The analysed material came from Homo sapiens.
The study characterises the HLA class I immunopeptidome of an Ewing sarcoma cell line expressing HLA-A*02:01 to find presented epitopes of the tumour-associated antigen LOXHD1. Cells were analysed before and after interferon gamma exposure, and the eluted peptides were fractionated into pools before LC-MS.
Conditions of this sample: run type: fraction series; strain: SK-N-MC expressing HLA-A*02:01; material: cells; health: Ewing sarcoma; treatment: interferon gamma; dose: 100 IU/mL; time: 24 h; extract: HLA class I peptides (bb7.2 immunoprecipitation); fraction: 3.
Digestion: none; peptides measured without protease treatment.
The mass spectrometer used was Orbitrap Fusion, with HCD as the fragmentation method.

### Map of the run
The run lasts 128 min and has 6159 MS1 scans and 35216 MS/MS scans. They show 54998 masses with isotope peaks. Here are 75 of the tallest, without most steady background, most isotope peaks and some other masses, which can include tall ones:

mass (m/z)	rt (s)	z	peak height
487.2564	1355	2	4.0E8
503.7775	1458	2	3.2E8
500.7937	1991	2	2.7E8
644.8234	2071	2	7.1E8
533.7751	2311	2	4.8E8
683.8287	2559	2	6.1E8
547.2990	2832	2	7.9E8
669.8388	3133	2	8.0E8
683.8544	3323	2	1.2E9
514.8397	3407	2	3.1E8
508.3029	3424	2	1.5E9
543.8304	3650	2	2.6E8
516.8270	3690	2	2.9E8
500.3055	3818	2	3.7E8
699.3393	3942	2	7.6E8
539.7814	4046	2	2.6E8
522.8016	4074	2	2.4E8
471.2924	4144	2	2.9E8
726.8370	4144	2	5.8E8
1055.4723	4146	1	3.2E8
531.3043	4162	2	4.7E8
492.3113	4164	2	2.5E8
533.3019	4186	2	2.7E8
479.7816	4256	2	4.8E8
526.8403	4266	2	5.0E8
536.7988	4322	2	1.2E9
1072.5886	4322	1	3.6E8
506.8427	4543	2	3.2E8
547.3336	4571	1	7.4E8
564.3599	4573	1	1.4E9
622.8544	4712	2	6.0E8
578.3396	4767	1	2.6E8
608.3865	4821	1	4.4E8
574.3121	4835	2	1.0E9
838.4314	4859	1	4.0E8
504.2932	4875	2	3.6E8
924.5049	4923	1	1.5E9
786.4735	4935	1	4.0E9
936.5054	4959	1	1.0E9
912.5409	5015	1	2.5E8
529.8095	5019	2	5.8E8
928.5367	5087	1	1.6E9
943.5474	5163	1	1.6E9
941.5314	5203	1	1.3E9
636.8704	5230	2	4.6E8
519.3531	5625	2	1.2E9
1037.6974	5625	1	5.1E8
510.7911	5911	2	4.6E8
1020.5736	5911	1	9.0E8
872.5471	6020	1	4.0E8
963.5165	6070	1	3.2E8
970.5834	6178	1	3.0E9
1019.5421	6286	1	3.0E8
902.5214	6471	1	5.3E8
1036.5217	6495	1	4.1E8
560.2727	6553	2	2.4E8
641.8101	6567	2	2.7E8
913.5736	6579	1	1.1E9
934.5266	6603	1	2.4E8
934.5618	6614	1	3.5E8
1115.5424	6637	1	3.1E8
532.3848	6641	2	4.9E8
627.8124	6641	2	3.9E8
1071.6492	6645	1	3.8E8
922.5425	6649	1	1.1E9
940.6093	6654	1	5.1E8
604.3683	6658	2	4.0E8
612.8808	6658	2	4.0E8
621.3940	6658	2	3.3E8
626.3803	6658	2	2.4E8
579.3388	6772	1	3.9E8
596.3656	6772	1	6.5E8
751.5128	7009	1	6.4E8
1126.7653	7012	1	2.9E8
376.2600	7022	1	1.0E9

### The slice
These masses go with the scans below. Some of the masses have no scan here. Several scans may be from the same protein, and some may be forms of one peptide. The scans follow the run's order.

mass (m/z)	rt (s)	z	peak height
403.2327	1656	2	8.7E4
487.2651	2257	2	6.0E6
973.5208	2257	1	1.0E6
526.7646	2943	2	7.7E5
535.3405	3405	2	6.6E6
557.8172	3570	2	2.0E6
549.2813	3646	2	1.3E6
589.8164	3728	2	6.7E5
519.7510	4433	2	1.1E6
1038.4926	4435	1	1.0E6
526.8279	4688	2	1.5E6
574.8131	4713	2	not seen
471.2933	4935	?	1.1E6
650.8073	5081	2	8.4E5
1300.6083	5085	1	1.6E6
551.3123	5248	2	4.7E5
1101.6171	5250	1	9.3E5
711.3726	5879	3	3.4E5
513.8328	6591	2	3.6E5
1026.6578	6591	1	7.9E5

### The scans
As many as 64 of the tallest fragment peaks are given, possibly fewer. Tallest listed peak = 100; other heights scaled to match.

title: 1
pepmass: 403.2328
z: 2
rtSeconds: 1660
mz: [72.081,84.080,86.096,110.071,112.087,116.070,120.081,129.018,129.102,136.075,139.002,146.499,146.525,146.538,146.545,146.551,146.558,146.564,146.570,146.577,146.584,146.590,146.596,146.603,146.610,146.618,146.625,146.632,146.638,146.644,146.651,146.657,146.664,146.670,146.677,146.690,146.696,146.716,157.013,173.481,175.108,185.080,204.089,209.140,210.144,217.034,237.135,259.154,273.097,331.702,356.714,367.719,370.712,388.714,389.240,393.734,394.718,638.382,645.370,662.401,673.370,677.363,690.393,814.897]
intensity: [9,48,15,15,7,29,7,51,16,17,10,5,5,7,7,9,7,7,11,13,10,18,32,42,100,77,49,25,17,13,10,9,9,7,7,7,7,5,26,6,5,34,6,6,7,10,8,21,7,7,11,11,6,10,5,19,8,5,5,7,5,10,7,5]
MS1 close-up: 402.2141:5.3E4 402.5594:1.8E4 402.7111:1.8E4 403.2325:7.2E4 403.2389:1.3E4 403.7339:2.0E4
Call: no reliable match

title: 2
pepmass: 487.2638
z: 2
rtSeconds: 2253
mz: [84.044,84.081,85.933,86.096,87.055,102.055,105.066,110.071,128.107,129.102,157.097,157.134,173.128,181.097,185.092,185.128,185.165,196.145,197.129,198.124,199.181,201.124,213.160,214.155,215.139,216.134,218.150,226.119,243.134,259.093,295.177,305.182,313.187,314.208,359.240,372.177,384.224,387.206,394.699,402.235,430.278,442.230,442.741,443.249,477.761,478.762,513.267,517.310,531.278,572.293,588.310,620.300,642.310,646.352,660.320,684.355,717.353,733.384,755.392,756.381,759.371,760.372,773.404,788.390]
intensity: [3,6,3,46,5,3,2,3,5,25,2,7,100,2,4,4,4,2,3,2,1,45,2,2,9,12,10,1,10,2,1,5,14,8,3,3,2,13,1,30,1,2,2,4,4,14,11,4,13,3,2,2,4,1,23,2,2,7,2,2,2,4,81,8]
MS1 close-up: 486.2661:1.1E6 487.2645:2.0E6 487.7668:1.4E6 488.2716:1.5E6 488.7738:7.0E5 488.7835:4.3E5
Call: SILEEPSKA (near certain)
Source protein: SPATS2-like protein (SPATS2L, Q9NUQ6)
What each peak is: 84.044 [immonium E-H2O], 84.081 [immonium K-NH3], 86.096 [immonium L/I], 102.055 [immonium E], 157.097 [internal-PS-CO], 173.128 [a2], 185.092 [internal-PS], 198.124 [internal-SK-H2O], 201.124 [b2], 215.139 [internal-LE-CO], 216.134 [internal-SK], 218.150 [y2], 243.134 [internal-LE], 259.093 [internal-EE], 295.177 [internal-PSK-H2O], 305.182 [y3], 313.187 [internal-PSK], 314.208 [b3], 372.177 [internal-LEE], 384.224 [y4-H2O], 387.206 [y7 2+], 402.235 [y4], 442.230 [internal-EPSK], 442.741 [b8 2+], 443.249 [b4], 513.267 [y5-H2O], 531.278 [y5], 572.293 [b5], 642.310 [y6-H2O], 660.320 [y6], 755.392 [y7-H2O], 756.381 [b7], 773.404 [y7]
Likely also present: ALAENDARL, charge 2, m/z 486.76; its peaks: 185.128 [b2], 359.240 [y3], 588.310 [y5], 717.353 [y6], 788.390 [y7]

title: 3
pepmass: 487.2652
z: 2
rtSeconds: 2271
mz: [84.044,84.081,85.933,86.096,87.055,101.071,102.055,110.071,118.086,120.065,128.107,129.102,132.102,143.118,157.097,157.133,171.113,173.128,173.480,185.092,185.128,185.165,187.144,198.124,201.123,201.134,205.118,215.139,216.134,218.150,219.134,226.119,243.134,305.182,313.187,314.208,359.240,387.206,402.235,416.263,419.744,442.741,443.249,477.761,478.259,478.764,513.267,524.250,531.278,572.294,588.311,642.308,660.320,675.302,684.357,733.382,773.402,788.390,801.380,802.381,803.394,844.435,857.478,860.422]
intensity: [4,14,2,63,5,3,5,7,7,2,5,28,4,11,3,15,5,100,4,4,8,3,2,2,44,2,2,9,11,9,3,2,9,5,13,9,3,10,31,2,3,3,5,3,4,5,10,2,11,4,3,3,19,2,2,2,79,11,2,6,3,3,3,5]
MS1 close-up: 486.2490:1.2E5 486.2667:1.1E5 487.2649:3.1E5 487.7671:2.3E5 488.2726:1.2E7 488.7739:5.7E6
Same precursor as scan 2 and at about the same time. The peaks in common include that scan's b8 2+, y2, y3, y4, y5, y6, y7 and y7 2+.
Call: SILEEPSKA (near certain)
Source protein: SPATS2-like protein (SPATS2L, Q9NUQ6)
What each peak is: 84.044 [immonium E-H2O], 84.081 [immonium K-NH3], 86.096 [immonium L/I], 102.055 [immonium E], 157.097 [internal-PS-CO], 173.128 [a2], 185.092 [internal-PS], 198.124 [internal-SK-H2O], 201.123 [b2], 215.139 [internal-LE-CO], 216.134 [internal-SK], 218.150 [y2], 243.134 [internal-LE], 305.182 [y3], 313.187 [internal-PSK], 314.208 [b3], 387.206 [y7 2+], 402.235 [y4], 442.741 [b8 2+], 443.249 [b4], 478.259 [p-H2O 2+], 478.764 [p-H2O 2+ iso1], 513.267 [y5-H2O], 531.278 [y5], 572.294 [b5], 642.308 [y6-H2O], 660.320 [y6], 773.402 [y7]

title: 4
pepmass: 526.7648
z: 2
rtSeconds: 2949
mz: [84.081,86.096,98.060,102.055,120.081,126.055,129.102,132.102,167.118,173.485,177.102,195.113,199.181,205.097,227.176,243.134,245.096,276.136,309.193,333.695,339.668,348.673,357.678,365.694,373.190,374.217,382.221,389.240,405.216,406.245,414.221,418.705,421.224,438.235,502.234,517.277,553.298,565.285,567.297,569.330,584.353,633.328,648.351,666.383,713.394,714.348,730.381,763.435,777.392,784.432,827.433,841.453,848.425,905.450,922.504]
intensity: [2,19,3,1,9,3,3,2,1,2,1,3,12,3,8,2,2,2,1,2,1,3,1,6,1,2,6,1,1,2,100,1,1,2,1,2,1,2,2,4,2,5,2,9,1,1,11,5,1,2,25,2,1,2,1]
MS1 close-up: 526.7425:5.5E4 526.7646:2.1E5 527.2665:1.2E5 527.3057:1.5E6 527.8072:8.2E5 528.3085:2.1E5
Call: FGAENLM(+15.99)RV (very likely)
Source protein: Guanine nucleotide-binding protein-like 3-like protein (GNL3L, Q9NVN8)
What each peak is: 86.096 [immonium L/I], 102.055 [immonium E], 120.081 [immonium F], 177.102 [a2], 205.097 [b2], 276.136 [b3], 421.224 [y3], 517.277 [y4-NH3], 584.353 [y5-CH4SO], 648.351 [y5], 713.394 [y6-CH4SO], 777.392 [y6], 784.432 [y7-CH4SO], 841.453 [y8-CH4SO], 848.425 [y7], 905.450 [y8]
Likely also present: LLPPPM(+15.99)KEL, charge 2, m/z 527.31; its peaks: 132.102 [y1], 227.176 [b2], 389.240 [y3], 633.328 [y5], 730.381 [y6], 827.433 [y7], 922.504 [b8]

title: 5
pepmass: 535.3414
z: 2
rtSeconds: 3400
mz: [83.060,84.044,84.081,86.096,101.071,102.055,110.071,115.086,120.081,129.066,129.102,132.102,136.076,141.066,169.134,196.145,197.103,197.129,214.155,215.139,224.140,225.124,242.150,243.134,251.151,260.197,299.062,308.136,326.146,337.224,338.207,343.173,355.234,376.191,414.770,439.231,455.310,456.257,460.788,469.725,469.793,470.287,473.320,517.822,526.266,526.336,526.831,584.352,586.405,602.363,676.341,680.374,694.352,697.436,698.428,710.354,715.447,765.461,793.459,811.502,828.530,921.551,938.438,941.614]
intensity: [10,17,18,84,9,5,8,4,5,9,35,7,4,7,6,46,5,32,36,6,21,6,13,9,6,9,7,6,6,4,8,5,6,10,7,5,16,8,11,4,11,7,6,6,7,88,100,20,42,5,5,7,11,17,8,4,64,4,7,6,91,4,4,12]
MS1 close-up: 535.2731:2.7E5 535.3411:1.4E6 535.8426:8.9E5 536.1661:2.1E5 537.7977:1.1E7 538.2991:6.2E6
Call: QLLEGRIKL (near certain)
Source protein: Protein AATF (AATF, Q9NY61)
What each peak is: 84.044 [immonium E-H2O], 84.081 [immonium K-NH3], 86.096 [immonium L/I], 101.071 [a1], 102.055 [immonium E], 132.102 [y1], 214.155 [a2], 215.139 [internal-LE-CO], 224.140 [b2-H2O], 225.124 [b2-NH3], 242.150 [b2], 243.134 [internal-LE], 260.197 [y2], 337.224 [b3-H2O], 338.207 [b3-NH3], 343.173 [internal-EGR], 355.234 [b3], 414.770 [y7 2+], 455.310 [internal-GRIK], 456.257 [internal-LEGR], 460.788 [b8-H2O 2+], 469.793 [b8 2+], 526.336 [p-H2O 2+], 526.831 [p-NH3 2+], 586.405 [y5], 680.374 [b6-NH3], 697.436 [y6-H2O], 715.447 [y6], 793.459 [b7-NH3], 811.502 [y7-NH3], 828.530 [y7], 921.551 [b8-NH3], 941.614 [y8]

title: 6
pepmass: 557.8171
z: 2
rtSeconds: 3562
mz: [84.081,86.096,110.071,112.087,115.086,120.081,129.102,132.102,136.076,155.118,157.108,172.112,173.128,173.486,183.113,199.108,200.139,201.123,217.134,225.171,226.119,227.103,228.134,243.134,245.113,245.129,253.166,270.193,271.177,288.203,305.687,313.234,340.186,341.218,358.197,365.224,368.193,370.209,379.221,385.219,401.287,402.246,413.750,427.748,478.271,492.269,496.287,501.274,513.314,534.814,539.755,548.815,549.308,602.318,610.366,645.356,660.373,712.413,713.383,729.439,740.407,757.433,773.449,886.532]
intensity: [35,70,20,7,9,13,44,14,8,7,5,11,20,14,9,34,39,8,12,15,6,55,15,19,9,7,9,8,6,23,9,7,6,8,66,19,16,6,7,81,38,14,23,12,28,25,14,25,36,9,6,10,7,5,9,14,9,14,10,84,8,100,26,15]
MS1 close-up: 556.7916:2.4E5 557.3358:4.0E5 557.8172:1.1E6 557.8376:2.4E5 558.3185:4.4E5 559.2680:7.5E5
Call: RLDKPFPEL (near certain)
Source protein: NEDD8-activating enzyme E1 regulatory subunit (NAE1, Q13564)
What each peak is: 84.081 [immonium K-NH3], 86.096 [immonium L/I], 112.087 [immonium R-NH3], 120.081 [immonium F], 132.102 [y1], 199.108 [internal-PE-CO], 217.134 [internal-PF-CO], 227.103 [internal-PE], 243.134 [y2-H2O], 245.129 [internal-PF], 253.166 [b2-NH3], 270.193 [b2], 305.687 [b5 2+], 340.186 [y3-H2O], 358.197 [y3], 368.193 [b3-NH3], 379.221 [b6 2+], 385.219 [b3], 427.748 [b7 2+], 492.269 [b8 2+], 496.287 [b4-NH3], 513.314 [b4], 548.815 [p-H2O 2+], 549.308 [p-NH3 2+], 602.318 [y5], 610.366 [b5], 713.383 [y6-NH3], 729.439 [a6], 740.407 [b6-NH3], 757.433 [b6]

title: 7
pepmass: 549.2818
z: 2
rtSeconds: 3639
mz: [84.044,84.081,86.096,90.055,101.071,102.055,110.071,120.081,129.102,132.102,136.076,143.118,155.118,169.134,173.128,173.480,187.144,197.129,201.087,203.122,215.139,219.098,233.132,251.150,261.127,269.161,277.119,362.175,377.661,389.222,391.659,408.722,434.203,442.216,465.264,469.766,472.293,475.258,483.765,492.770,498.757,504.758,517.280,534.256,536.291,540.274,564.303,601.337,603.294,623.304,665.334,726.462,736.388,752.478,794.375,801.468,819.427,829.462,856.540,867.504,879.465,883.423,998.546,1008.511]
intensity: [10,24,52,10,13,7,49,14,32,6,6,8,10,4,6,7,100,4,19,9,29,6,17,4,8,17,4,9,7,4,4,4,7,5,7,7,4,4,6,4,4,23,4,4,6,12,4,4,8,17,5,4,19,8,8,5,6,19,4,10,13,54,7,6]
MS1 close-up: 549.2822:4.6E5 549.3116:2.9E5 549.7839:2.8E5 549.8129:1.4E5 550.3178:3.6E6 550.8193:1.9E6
Call: TLM(+15.99)IKFEEA (near certain)
Source protein: Trafficking protein particle complex subunit 5 (TRAPPC5, Q8IUR0)
What each peak is: 84.044 [immonium E-H2O], 84.081 [immonium K-NH3], 86.096 [immonium L/I], 90.055 [y1], 102.055 [immonium E], 120.081 [immonium F], 187.144 [a2], 197.129 [b2-H2O], 201.087 [y2-H2O], 215.139 [b2], 219.098 [y2], 233.132 [internal-LM(+15.99)-CO], 261.127 [internal-LM(+15.99)], 277.119 [internal-FE], 362.175 [b3], 389.222 [internal-M(+15.99)IK], 442.216 [y7 2+], 475.258 [b4], 498.757 [y8 2+], 504.758 [b8 2+], 517.280 [p-CH4SO 2+], 534.256 [internal-KFEE], 536.291 [internal-M(+15.99)IKF], 540.274 [p-H2O 2+], 623.304 [y5], 736.388 [y6], 819.427 [y7-CH4SO], 879.465 [b7], 883.423 [y7], 1008.511 [b8]
Likely also present: VMDTRILHI, charge 2, m/z 549.31; its peaks: 132.102 [y1], 269.161 [y2], 603.294 [b5], 752.478 [y6], 829.462 [b7], 867.504 [y7], 998.546 [y8]

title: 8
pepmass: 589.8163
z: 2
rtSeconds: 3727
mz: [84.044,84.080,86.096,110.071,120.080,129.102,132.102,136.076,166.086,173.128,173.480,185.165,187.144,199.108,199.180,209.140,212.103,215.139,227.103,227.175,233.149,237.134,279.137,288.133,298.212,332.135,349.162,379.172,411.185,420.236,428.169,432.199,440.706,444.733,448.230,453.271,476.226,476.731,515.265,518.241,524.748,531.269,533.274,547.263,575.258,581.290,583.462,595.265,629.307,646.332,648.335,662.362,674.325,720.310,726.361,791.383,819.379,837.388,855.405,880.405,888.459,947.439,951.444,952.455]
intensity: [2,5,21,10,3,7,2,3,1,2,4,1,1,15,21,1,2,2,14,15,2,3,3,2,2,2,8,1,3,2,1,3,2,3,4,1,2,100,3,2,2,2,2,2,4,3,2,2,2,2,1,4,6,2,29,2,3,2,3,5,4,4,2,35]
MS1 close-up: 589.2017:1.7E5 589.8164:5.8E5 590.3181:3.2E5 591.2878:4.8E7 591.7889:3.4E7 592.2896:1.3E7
Call: LLPEPNHVM(+15.99)L (near certain)
Source protein: 5'-AMP-activated protein kinase subunit beta-1 (PRKAB1, Q9Y478) (or a close relative)
What each peak is: 84.044 [immonium E-H2O], 86.096 [immonium L/I], 110.071 [immonium H], 132.102 [y1], 199.108 [internal-PE-CO], 199.180 [a2], 209.140 [internal-HV-CO], 212.103 [internal-PN], 215.139 [y2-CH4SO], 227.103 [internal-PE], 227.175 [b2], 237.134 [internal-HV], 279.137 [y2], 349.162 [internal-PNH], 444.733 [y8-CH4SO 2+], 448.230 [internal-PNHV], 453.271 [b4], 476.731 [y8 2+], 515.265 [y4], 533.274 [y9 2+], 575.258 [internal-PEPNH], 595.265 [internal-PNHVM(+15.99)], 629.307 [y5], 662.362 [y6-CH4SO], 674.325 [internal-PEPNHV], 726.361 [y6], 837.388 [y7-H2O], 855.405 [y7], 888.459 [y8-CH4SO], 952.455 [y8]

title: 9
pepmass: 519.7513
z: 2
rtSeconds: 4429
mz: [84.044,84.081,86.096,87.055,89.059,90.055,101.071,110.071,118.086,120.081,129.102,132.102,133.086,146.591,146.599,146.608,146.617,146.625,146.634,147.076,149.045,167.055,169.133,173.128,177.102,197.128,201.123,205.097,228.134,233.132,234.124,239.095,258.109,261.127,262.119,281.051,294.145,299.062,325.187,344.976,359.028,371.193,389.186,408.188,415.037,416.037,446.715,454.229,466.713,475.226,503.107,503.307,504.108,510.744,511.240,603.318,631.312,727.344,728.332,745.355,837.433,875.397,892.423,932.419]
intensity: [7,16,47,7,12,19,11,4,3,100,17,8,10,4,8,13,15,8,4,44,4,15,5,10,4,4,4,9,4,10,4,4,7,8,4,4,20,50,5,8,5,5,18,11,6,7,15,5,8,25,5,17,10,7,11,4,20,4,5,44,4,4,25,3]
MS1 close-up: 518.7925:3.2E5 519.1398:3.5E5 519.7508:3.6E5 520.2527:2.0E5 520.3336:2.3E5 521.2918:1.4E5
Call: M(+15.99)LQELNFGA (near certain)
Source protein: Protein arginine N-methyltransferase 5 (PRMT5, O14744)
What each peak is: 84.044 [immonium E-H2O], 86.096 [immonium L/I], 87.055 [immonium N], 90.055 [y1], 101.071 [immonium Q], 120.081 [immonium F], 147.076 [y2], 177.102 [internal-FG-CO], 197.128 [b2-CH4SO], 205.097 [internal-FG], 228.134 [internal-LN], 233.132 [a2], 234.124 [internal-NF-CO], 258.109 [internal-QE], 261.127 [b2], 262.119 [internal-NF], 294.145 [y3], 325.187 [b3-CH4SO], 371.193 [internal-LQE], 389.186 [b3], 408.188 [y4], 454.229 [b4-CH4SO], 510.744 [p-H2O 2+], 511.240 [p-NH3 2+], 603.318 [a5], 631.312 [b5], 727.344 [b6-H2O], 728.332 [b6-NH3], 745.355 [b6], 875.397 [b7-NH3], 892.423 [b7], 932.419 [b8-NH3]

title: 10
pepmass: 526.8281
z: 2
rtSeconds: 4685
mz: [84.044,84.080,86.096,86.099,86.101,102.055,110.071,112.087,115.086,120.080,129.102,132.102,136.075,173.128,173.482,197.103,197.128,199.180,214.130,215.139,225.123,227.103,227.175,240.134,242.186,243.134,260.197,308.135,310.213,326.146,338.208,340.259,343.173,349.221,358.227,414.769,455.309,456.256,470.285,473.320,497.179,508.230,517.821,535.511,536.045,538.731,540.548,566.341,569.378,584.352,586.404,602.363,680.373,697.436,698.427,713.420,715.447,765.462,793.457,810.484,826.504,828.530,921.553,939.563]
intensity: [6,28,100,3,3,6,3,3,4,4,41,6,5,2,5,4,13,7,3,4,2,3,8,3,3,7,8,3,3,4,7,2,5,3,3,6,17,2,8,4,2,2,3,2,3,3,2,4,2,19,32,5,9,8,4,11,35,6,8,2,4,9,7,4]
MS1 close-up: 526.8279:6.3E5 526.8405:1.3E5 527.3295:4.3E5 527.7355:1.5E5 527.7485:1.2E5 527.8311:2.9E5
Against scan 5, this peptide measures about 17.03 Da lighter. Shared peaks include scan 5's y1, y2, y5, y6, y7 and y7 2+. Moved by the same mass: that scan's b2 to 225.123, b3 to 338.208.
Call: (-17.03)-QLLEGRIKL (near certain)
Source protein: Protein AATF (AATF, Q9NY61)
What each peak is: 84.044 [a1], 84.080 [immonium K-NH3], 86.096 [immonium L/I], 102.055 [immonium E], 112.087 [immonium R-NH3], 132.102 [y1], 197.128 [a2], 199.180 [internal-LL-CO], 214.130 [internal-GR], 215.139 [internal-LE-CO], 225.123 [b2], 227.175 [internal-LL], 242.186 [y2-H2O], 243.134 [internal-LE], 260.197 [y2], 310.213 [a3], 338.208 [b3], 343.173 [internal-EGR], 349.221 [y6-H2O 2+], 358.227 [y6 2+], 414.769 [y7 2+], 455.309 [internal-GRIK], 456.256 [internal-LEGR], 517.821 [p-H2O 2+], 569.378 [y5-NH3], 586.404 [y5], 680.373 [b6], 697.436 [y6-H2O], 715.447 [y6], 765.462 [a7], 793.457 [b7], 828.530 [y7], 921.553 [b8]

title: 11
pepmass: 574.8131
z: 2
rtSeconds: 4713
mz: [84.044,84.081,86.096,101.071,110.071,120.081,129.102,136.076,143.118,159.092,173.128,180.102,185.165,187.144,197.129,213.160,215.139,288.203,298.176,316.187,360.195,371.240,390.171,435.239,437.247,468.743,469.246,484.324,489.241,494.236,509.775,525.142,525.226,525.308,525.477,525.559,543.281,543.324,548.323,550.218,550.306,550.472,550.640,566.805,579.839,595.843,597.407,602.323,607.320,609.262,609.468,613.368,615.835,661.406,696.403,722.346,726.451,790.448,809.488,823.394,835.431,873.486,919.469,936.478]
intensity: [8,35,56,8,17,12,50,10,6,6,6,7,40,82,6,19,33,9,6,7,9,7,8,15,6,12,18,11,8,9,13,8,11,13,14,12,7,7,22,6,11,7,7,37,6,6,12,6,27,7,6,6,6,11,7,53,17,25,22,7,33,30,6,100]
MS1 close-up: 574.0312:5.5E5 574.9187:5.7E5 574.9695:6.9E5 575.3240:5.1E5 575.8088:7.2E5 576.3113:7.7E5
Call: no confident match

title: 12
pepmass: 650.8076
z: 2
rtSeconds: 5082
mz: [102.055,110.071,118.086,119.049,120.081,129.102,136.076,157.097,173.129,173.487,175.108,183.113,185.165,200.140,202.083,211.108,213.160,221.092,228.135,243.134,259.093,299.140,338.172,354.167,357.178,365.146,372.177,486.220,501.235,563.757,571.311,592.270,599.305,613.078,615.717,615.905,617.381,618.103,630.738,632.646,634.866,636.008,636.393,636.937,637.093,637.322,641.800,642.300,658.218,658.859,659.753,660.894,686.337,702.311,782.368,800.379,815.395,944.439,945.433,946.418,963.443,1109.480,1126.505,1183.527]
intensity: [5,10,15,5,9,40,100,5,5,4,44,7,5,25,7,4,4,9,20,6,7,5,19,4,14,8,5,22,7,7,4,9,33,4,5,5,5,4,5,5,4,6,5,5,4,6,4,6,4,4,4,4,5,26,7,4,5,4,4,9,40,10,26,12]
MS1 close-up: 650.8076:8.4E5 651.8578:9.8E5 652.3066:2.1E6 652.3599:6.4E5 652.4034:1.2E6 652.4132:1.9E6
Call: NLEEISNYYGV (near certain)
Source protein: Guanine nucleotide-binding protein-like 3-like protein (GNL3L, Q9NVN8)
What each peak is: 102.055 [immonium E], 118.086 [y1], 136.076 [immonium Y], 157.097 [y2-H2O], 175.108 [y2], 200.140 [a2], 202.083 [internal-SN], 211.108 [b2-NH3], 221.092 [internal-YG], 228.135 [b2], 243.134 [internal-LE], 259.093 [internal-EE], 338.172 [y3], 354.167 [internal-LEE-H2O], 357.178 [b3], 365.146 [internal-SNY], 372.177 [internal-LEE], 486.220 [b4], 501.235 [y4], 571.311 [a5], 599.305 [b5], 641.800 [p-H2O 2+], 642.300 [p-NH3 2+], 686.337 [b6], 702.311 [y6], 782.368 [b7-H2O], 800.379 [b7], 815.395 [y7], 944.439 [y8], 945.433 [b8-H2O], 946.418 [b8-NH3], 963.443 [b8], 1109.480 [b9-NH3], 1126.505 [b9], 1183.527 [b10]

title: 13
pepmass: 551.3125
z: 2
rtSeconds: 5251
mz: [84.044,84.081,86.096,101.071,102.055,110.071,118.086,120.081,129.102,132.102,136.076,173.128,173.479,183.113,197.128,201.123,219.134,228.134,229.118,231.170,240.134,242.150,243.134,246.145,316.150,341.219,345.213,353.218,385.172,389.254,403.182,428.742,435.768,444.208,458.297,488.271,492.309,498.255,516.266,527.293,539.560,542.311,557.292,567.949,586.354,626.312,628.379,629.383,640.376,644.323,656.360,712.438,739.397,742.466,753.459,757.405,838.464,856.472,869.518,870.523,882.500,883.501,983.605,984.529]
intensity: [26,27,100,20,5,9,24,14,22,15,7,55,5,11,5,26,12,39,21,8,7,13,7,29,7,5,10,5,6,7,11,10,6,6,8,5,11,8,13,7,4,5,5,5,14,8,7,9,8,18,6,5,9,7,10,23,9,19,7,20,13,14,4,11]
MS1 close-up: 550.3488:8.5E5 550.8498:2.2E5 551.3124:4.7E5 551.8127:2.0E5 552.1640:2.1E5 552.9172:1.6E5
Call: SLSDIQIVQV (near certain)
Source protein: Probable E3 ubiquitin-protein ligase HERC4 (HERC4, Q5GLZ8)
What each peak is: 84.044 [immonium Q-NH3], 86.096 [immonium L/I], 101.071 [immonium Q], 118.086 [y1], 173.128 [a2], 183.113 [b2-H2O], 201.123 [b2], 228.134 [y2-H2O], 229.118 [y2-NH3], 242.150 [internal-IQ], 246.145 [y2], 316.150 [internal-LSD], 341.219 [internal-QIV], 345.213 [y3], 385.172 [b4-H2O], 403.182 [b4], 444.208 [internal-SDIQ], 458.297 [y4], 488.271 [a5], 498.255 [b5-H2O], 516.266 [b5], 542.311 [p-H2O 2+], 586.354 [y5], 626.312 [b6-H2O], 644.323 [b6], 739.397 [b7-H2O], 757.405 [b7], 838.464 [b8-H2O], 856.472 [b8], 984.529 [b9]

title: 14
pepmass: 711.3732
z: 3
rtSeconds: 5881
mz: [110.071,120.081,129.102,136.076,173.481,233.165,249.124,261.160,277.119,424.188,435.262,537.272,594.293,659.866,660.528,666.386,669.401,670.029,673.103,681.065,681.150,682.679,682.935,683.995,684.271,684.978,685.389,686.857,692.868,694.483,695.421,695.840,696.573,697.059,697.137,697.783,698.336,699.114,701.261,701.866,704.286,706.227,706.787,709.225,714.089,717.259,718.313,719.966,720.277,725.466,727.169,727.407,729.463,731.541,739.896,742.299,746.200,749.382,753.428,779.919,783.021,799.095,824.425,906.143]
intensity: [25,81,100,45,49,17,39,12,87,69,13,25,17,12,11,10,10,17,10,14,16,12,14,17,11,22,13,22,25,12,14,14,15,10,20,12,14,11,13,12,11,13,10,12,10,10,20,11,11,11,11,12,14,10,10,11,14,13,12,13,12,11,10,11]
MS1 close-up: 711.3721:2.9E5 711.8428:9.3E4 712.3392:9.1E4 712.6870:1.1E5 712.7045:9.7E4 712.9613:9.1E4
Call: none found

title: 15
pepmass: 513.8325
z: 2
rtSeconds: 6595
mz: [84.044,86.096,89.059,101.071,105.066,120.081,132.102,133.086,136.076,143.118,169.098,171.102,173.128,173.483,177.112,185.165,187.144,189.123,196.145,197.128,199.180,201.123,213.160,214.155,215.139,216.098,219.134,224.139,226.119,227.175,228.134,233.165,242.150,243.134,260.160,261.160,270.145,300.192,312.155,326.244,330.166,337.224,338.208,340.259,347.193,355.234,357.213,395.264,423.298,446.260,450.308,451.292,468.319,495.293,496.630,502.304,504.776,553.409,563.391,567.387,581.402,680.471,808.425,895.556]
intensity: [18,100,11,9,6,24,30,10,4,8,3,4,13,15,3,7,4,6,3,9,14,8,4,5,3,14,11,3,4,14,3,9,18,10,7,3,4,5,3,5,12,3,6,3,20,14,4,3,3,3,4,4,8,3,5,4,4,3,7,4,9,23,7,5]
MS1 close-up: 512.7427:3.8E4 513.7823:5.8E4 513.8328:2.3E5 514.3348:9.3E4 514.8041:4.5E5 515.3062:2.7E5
Call: QLLLLVSQL (very likely)
Source protein: Putative inactive beta-glucuronidase-like protein SMA3 (GUSBP1, Q15486)
What each peak is: 84.044 [immonium Q-NH3], 86.096 [immonium L/I], 101.071 [a1], 132.102 [y1], 185.165 [internal-LV-CO], 199.180 [internal-LL-CO], 213.160 [internal-LV], 214.155 [a2], 216.098 [internal-SQ], 224.139 [b2-H2O], 227.175 [internal-LL], 242.150 [b2], 243.134 [y2-NH3], 260.160 [y2], 300.192 [internal-LVS], 326.244 [internal-LLV], 330.166 [y3-NH3], 337.224 [b3-H2O], 338.208 [b3-NH3], 340.259 [internal-LLL], 347.193 [y3], 355.234 [b3], 446.260 [y4], 450.308 [b4-H2O], 451.292 [b4-NH3], 468.319 [b4], 553.409 [a5], 563.391 [b5-H2O], 581.402 [b5], 680.471 [b6], 895.556 [b8]

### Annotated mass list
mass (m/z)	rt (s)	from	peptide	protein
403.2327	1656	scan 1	unknown	-
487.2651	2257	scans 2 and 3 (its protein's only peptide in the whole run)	SILEEPSKA	SPATS2L (rests on one peptide)
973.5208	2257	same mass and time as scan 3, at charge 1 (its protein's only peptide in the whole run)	SILEEPSKA	SPATS2L (rests on one peptide)
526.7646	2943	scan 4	FGAENLM(+15.99)RV	GNL3L
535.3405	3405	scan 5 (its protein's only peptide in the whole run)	QLLEGRIKL	AATF (rests on one peptide)
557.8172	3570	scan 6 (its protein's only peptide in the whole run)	RLDKPFPEL	NAE1 (rests on one peptide)
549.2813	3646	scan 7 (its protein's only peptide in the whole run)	TLM(+15.99)IKFEEA	TRAPPC5 (rests on one peptide)
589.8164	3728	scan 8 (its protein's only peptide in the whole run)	LLPEPNHVM(+15.99)L	PRKAB1 (or a close relative) (rests on one peptide)
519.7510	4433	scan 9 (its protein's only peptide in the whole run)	M(+15.99)LQELNFGA	PRMT5 (rests on one peptide)
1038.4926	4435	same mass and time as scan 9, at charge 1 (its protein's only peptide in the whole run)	M(+15.99)LQELNFGA	PRMT5 (rests on one peptide)
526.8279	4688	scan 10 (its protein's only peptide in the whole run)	(-17.03)-QLLEGRIKL	AATF (rests on one peptide)
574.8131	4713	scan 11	unknown	-
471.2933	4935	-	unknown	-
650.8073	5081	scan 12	NLEEISNYYGV	GNL3L
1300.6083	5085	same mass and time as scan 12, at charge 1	NLEEISNYYGV	GNL3L
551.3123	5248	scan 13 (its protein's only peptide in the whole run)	SLSDIQIVQV	HERC4 (rests on one peptide)
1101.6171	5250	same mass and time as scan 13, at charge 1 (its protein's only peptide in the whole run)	SLSDIQIVQV	HERC4 (rests on one peptide)
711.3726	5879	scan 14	unknown	-
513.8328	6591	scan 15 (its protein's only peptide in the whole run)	QLLLLVSQL	GUSBP1 (rests on one peptide)
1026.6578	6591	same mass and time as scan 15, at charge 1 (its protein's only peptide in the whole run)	QLLLLVSQL	GUSBP1 (rests on one peptide)

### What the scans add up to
- Scans 4 and 12: 2 peptides of Guanine nucleotide-binding protein-like 3-like protein (GNL3L, Q9NVN8). These scans cover residues 231-239 and 343-353 of its 582 residues.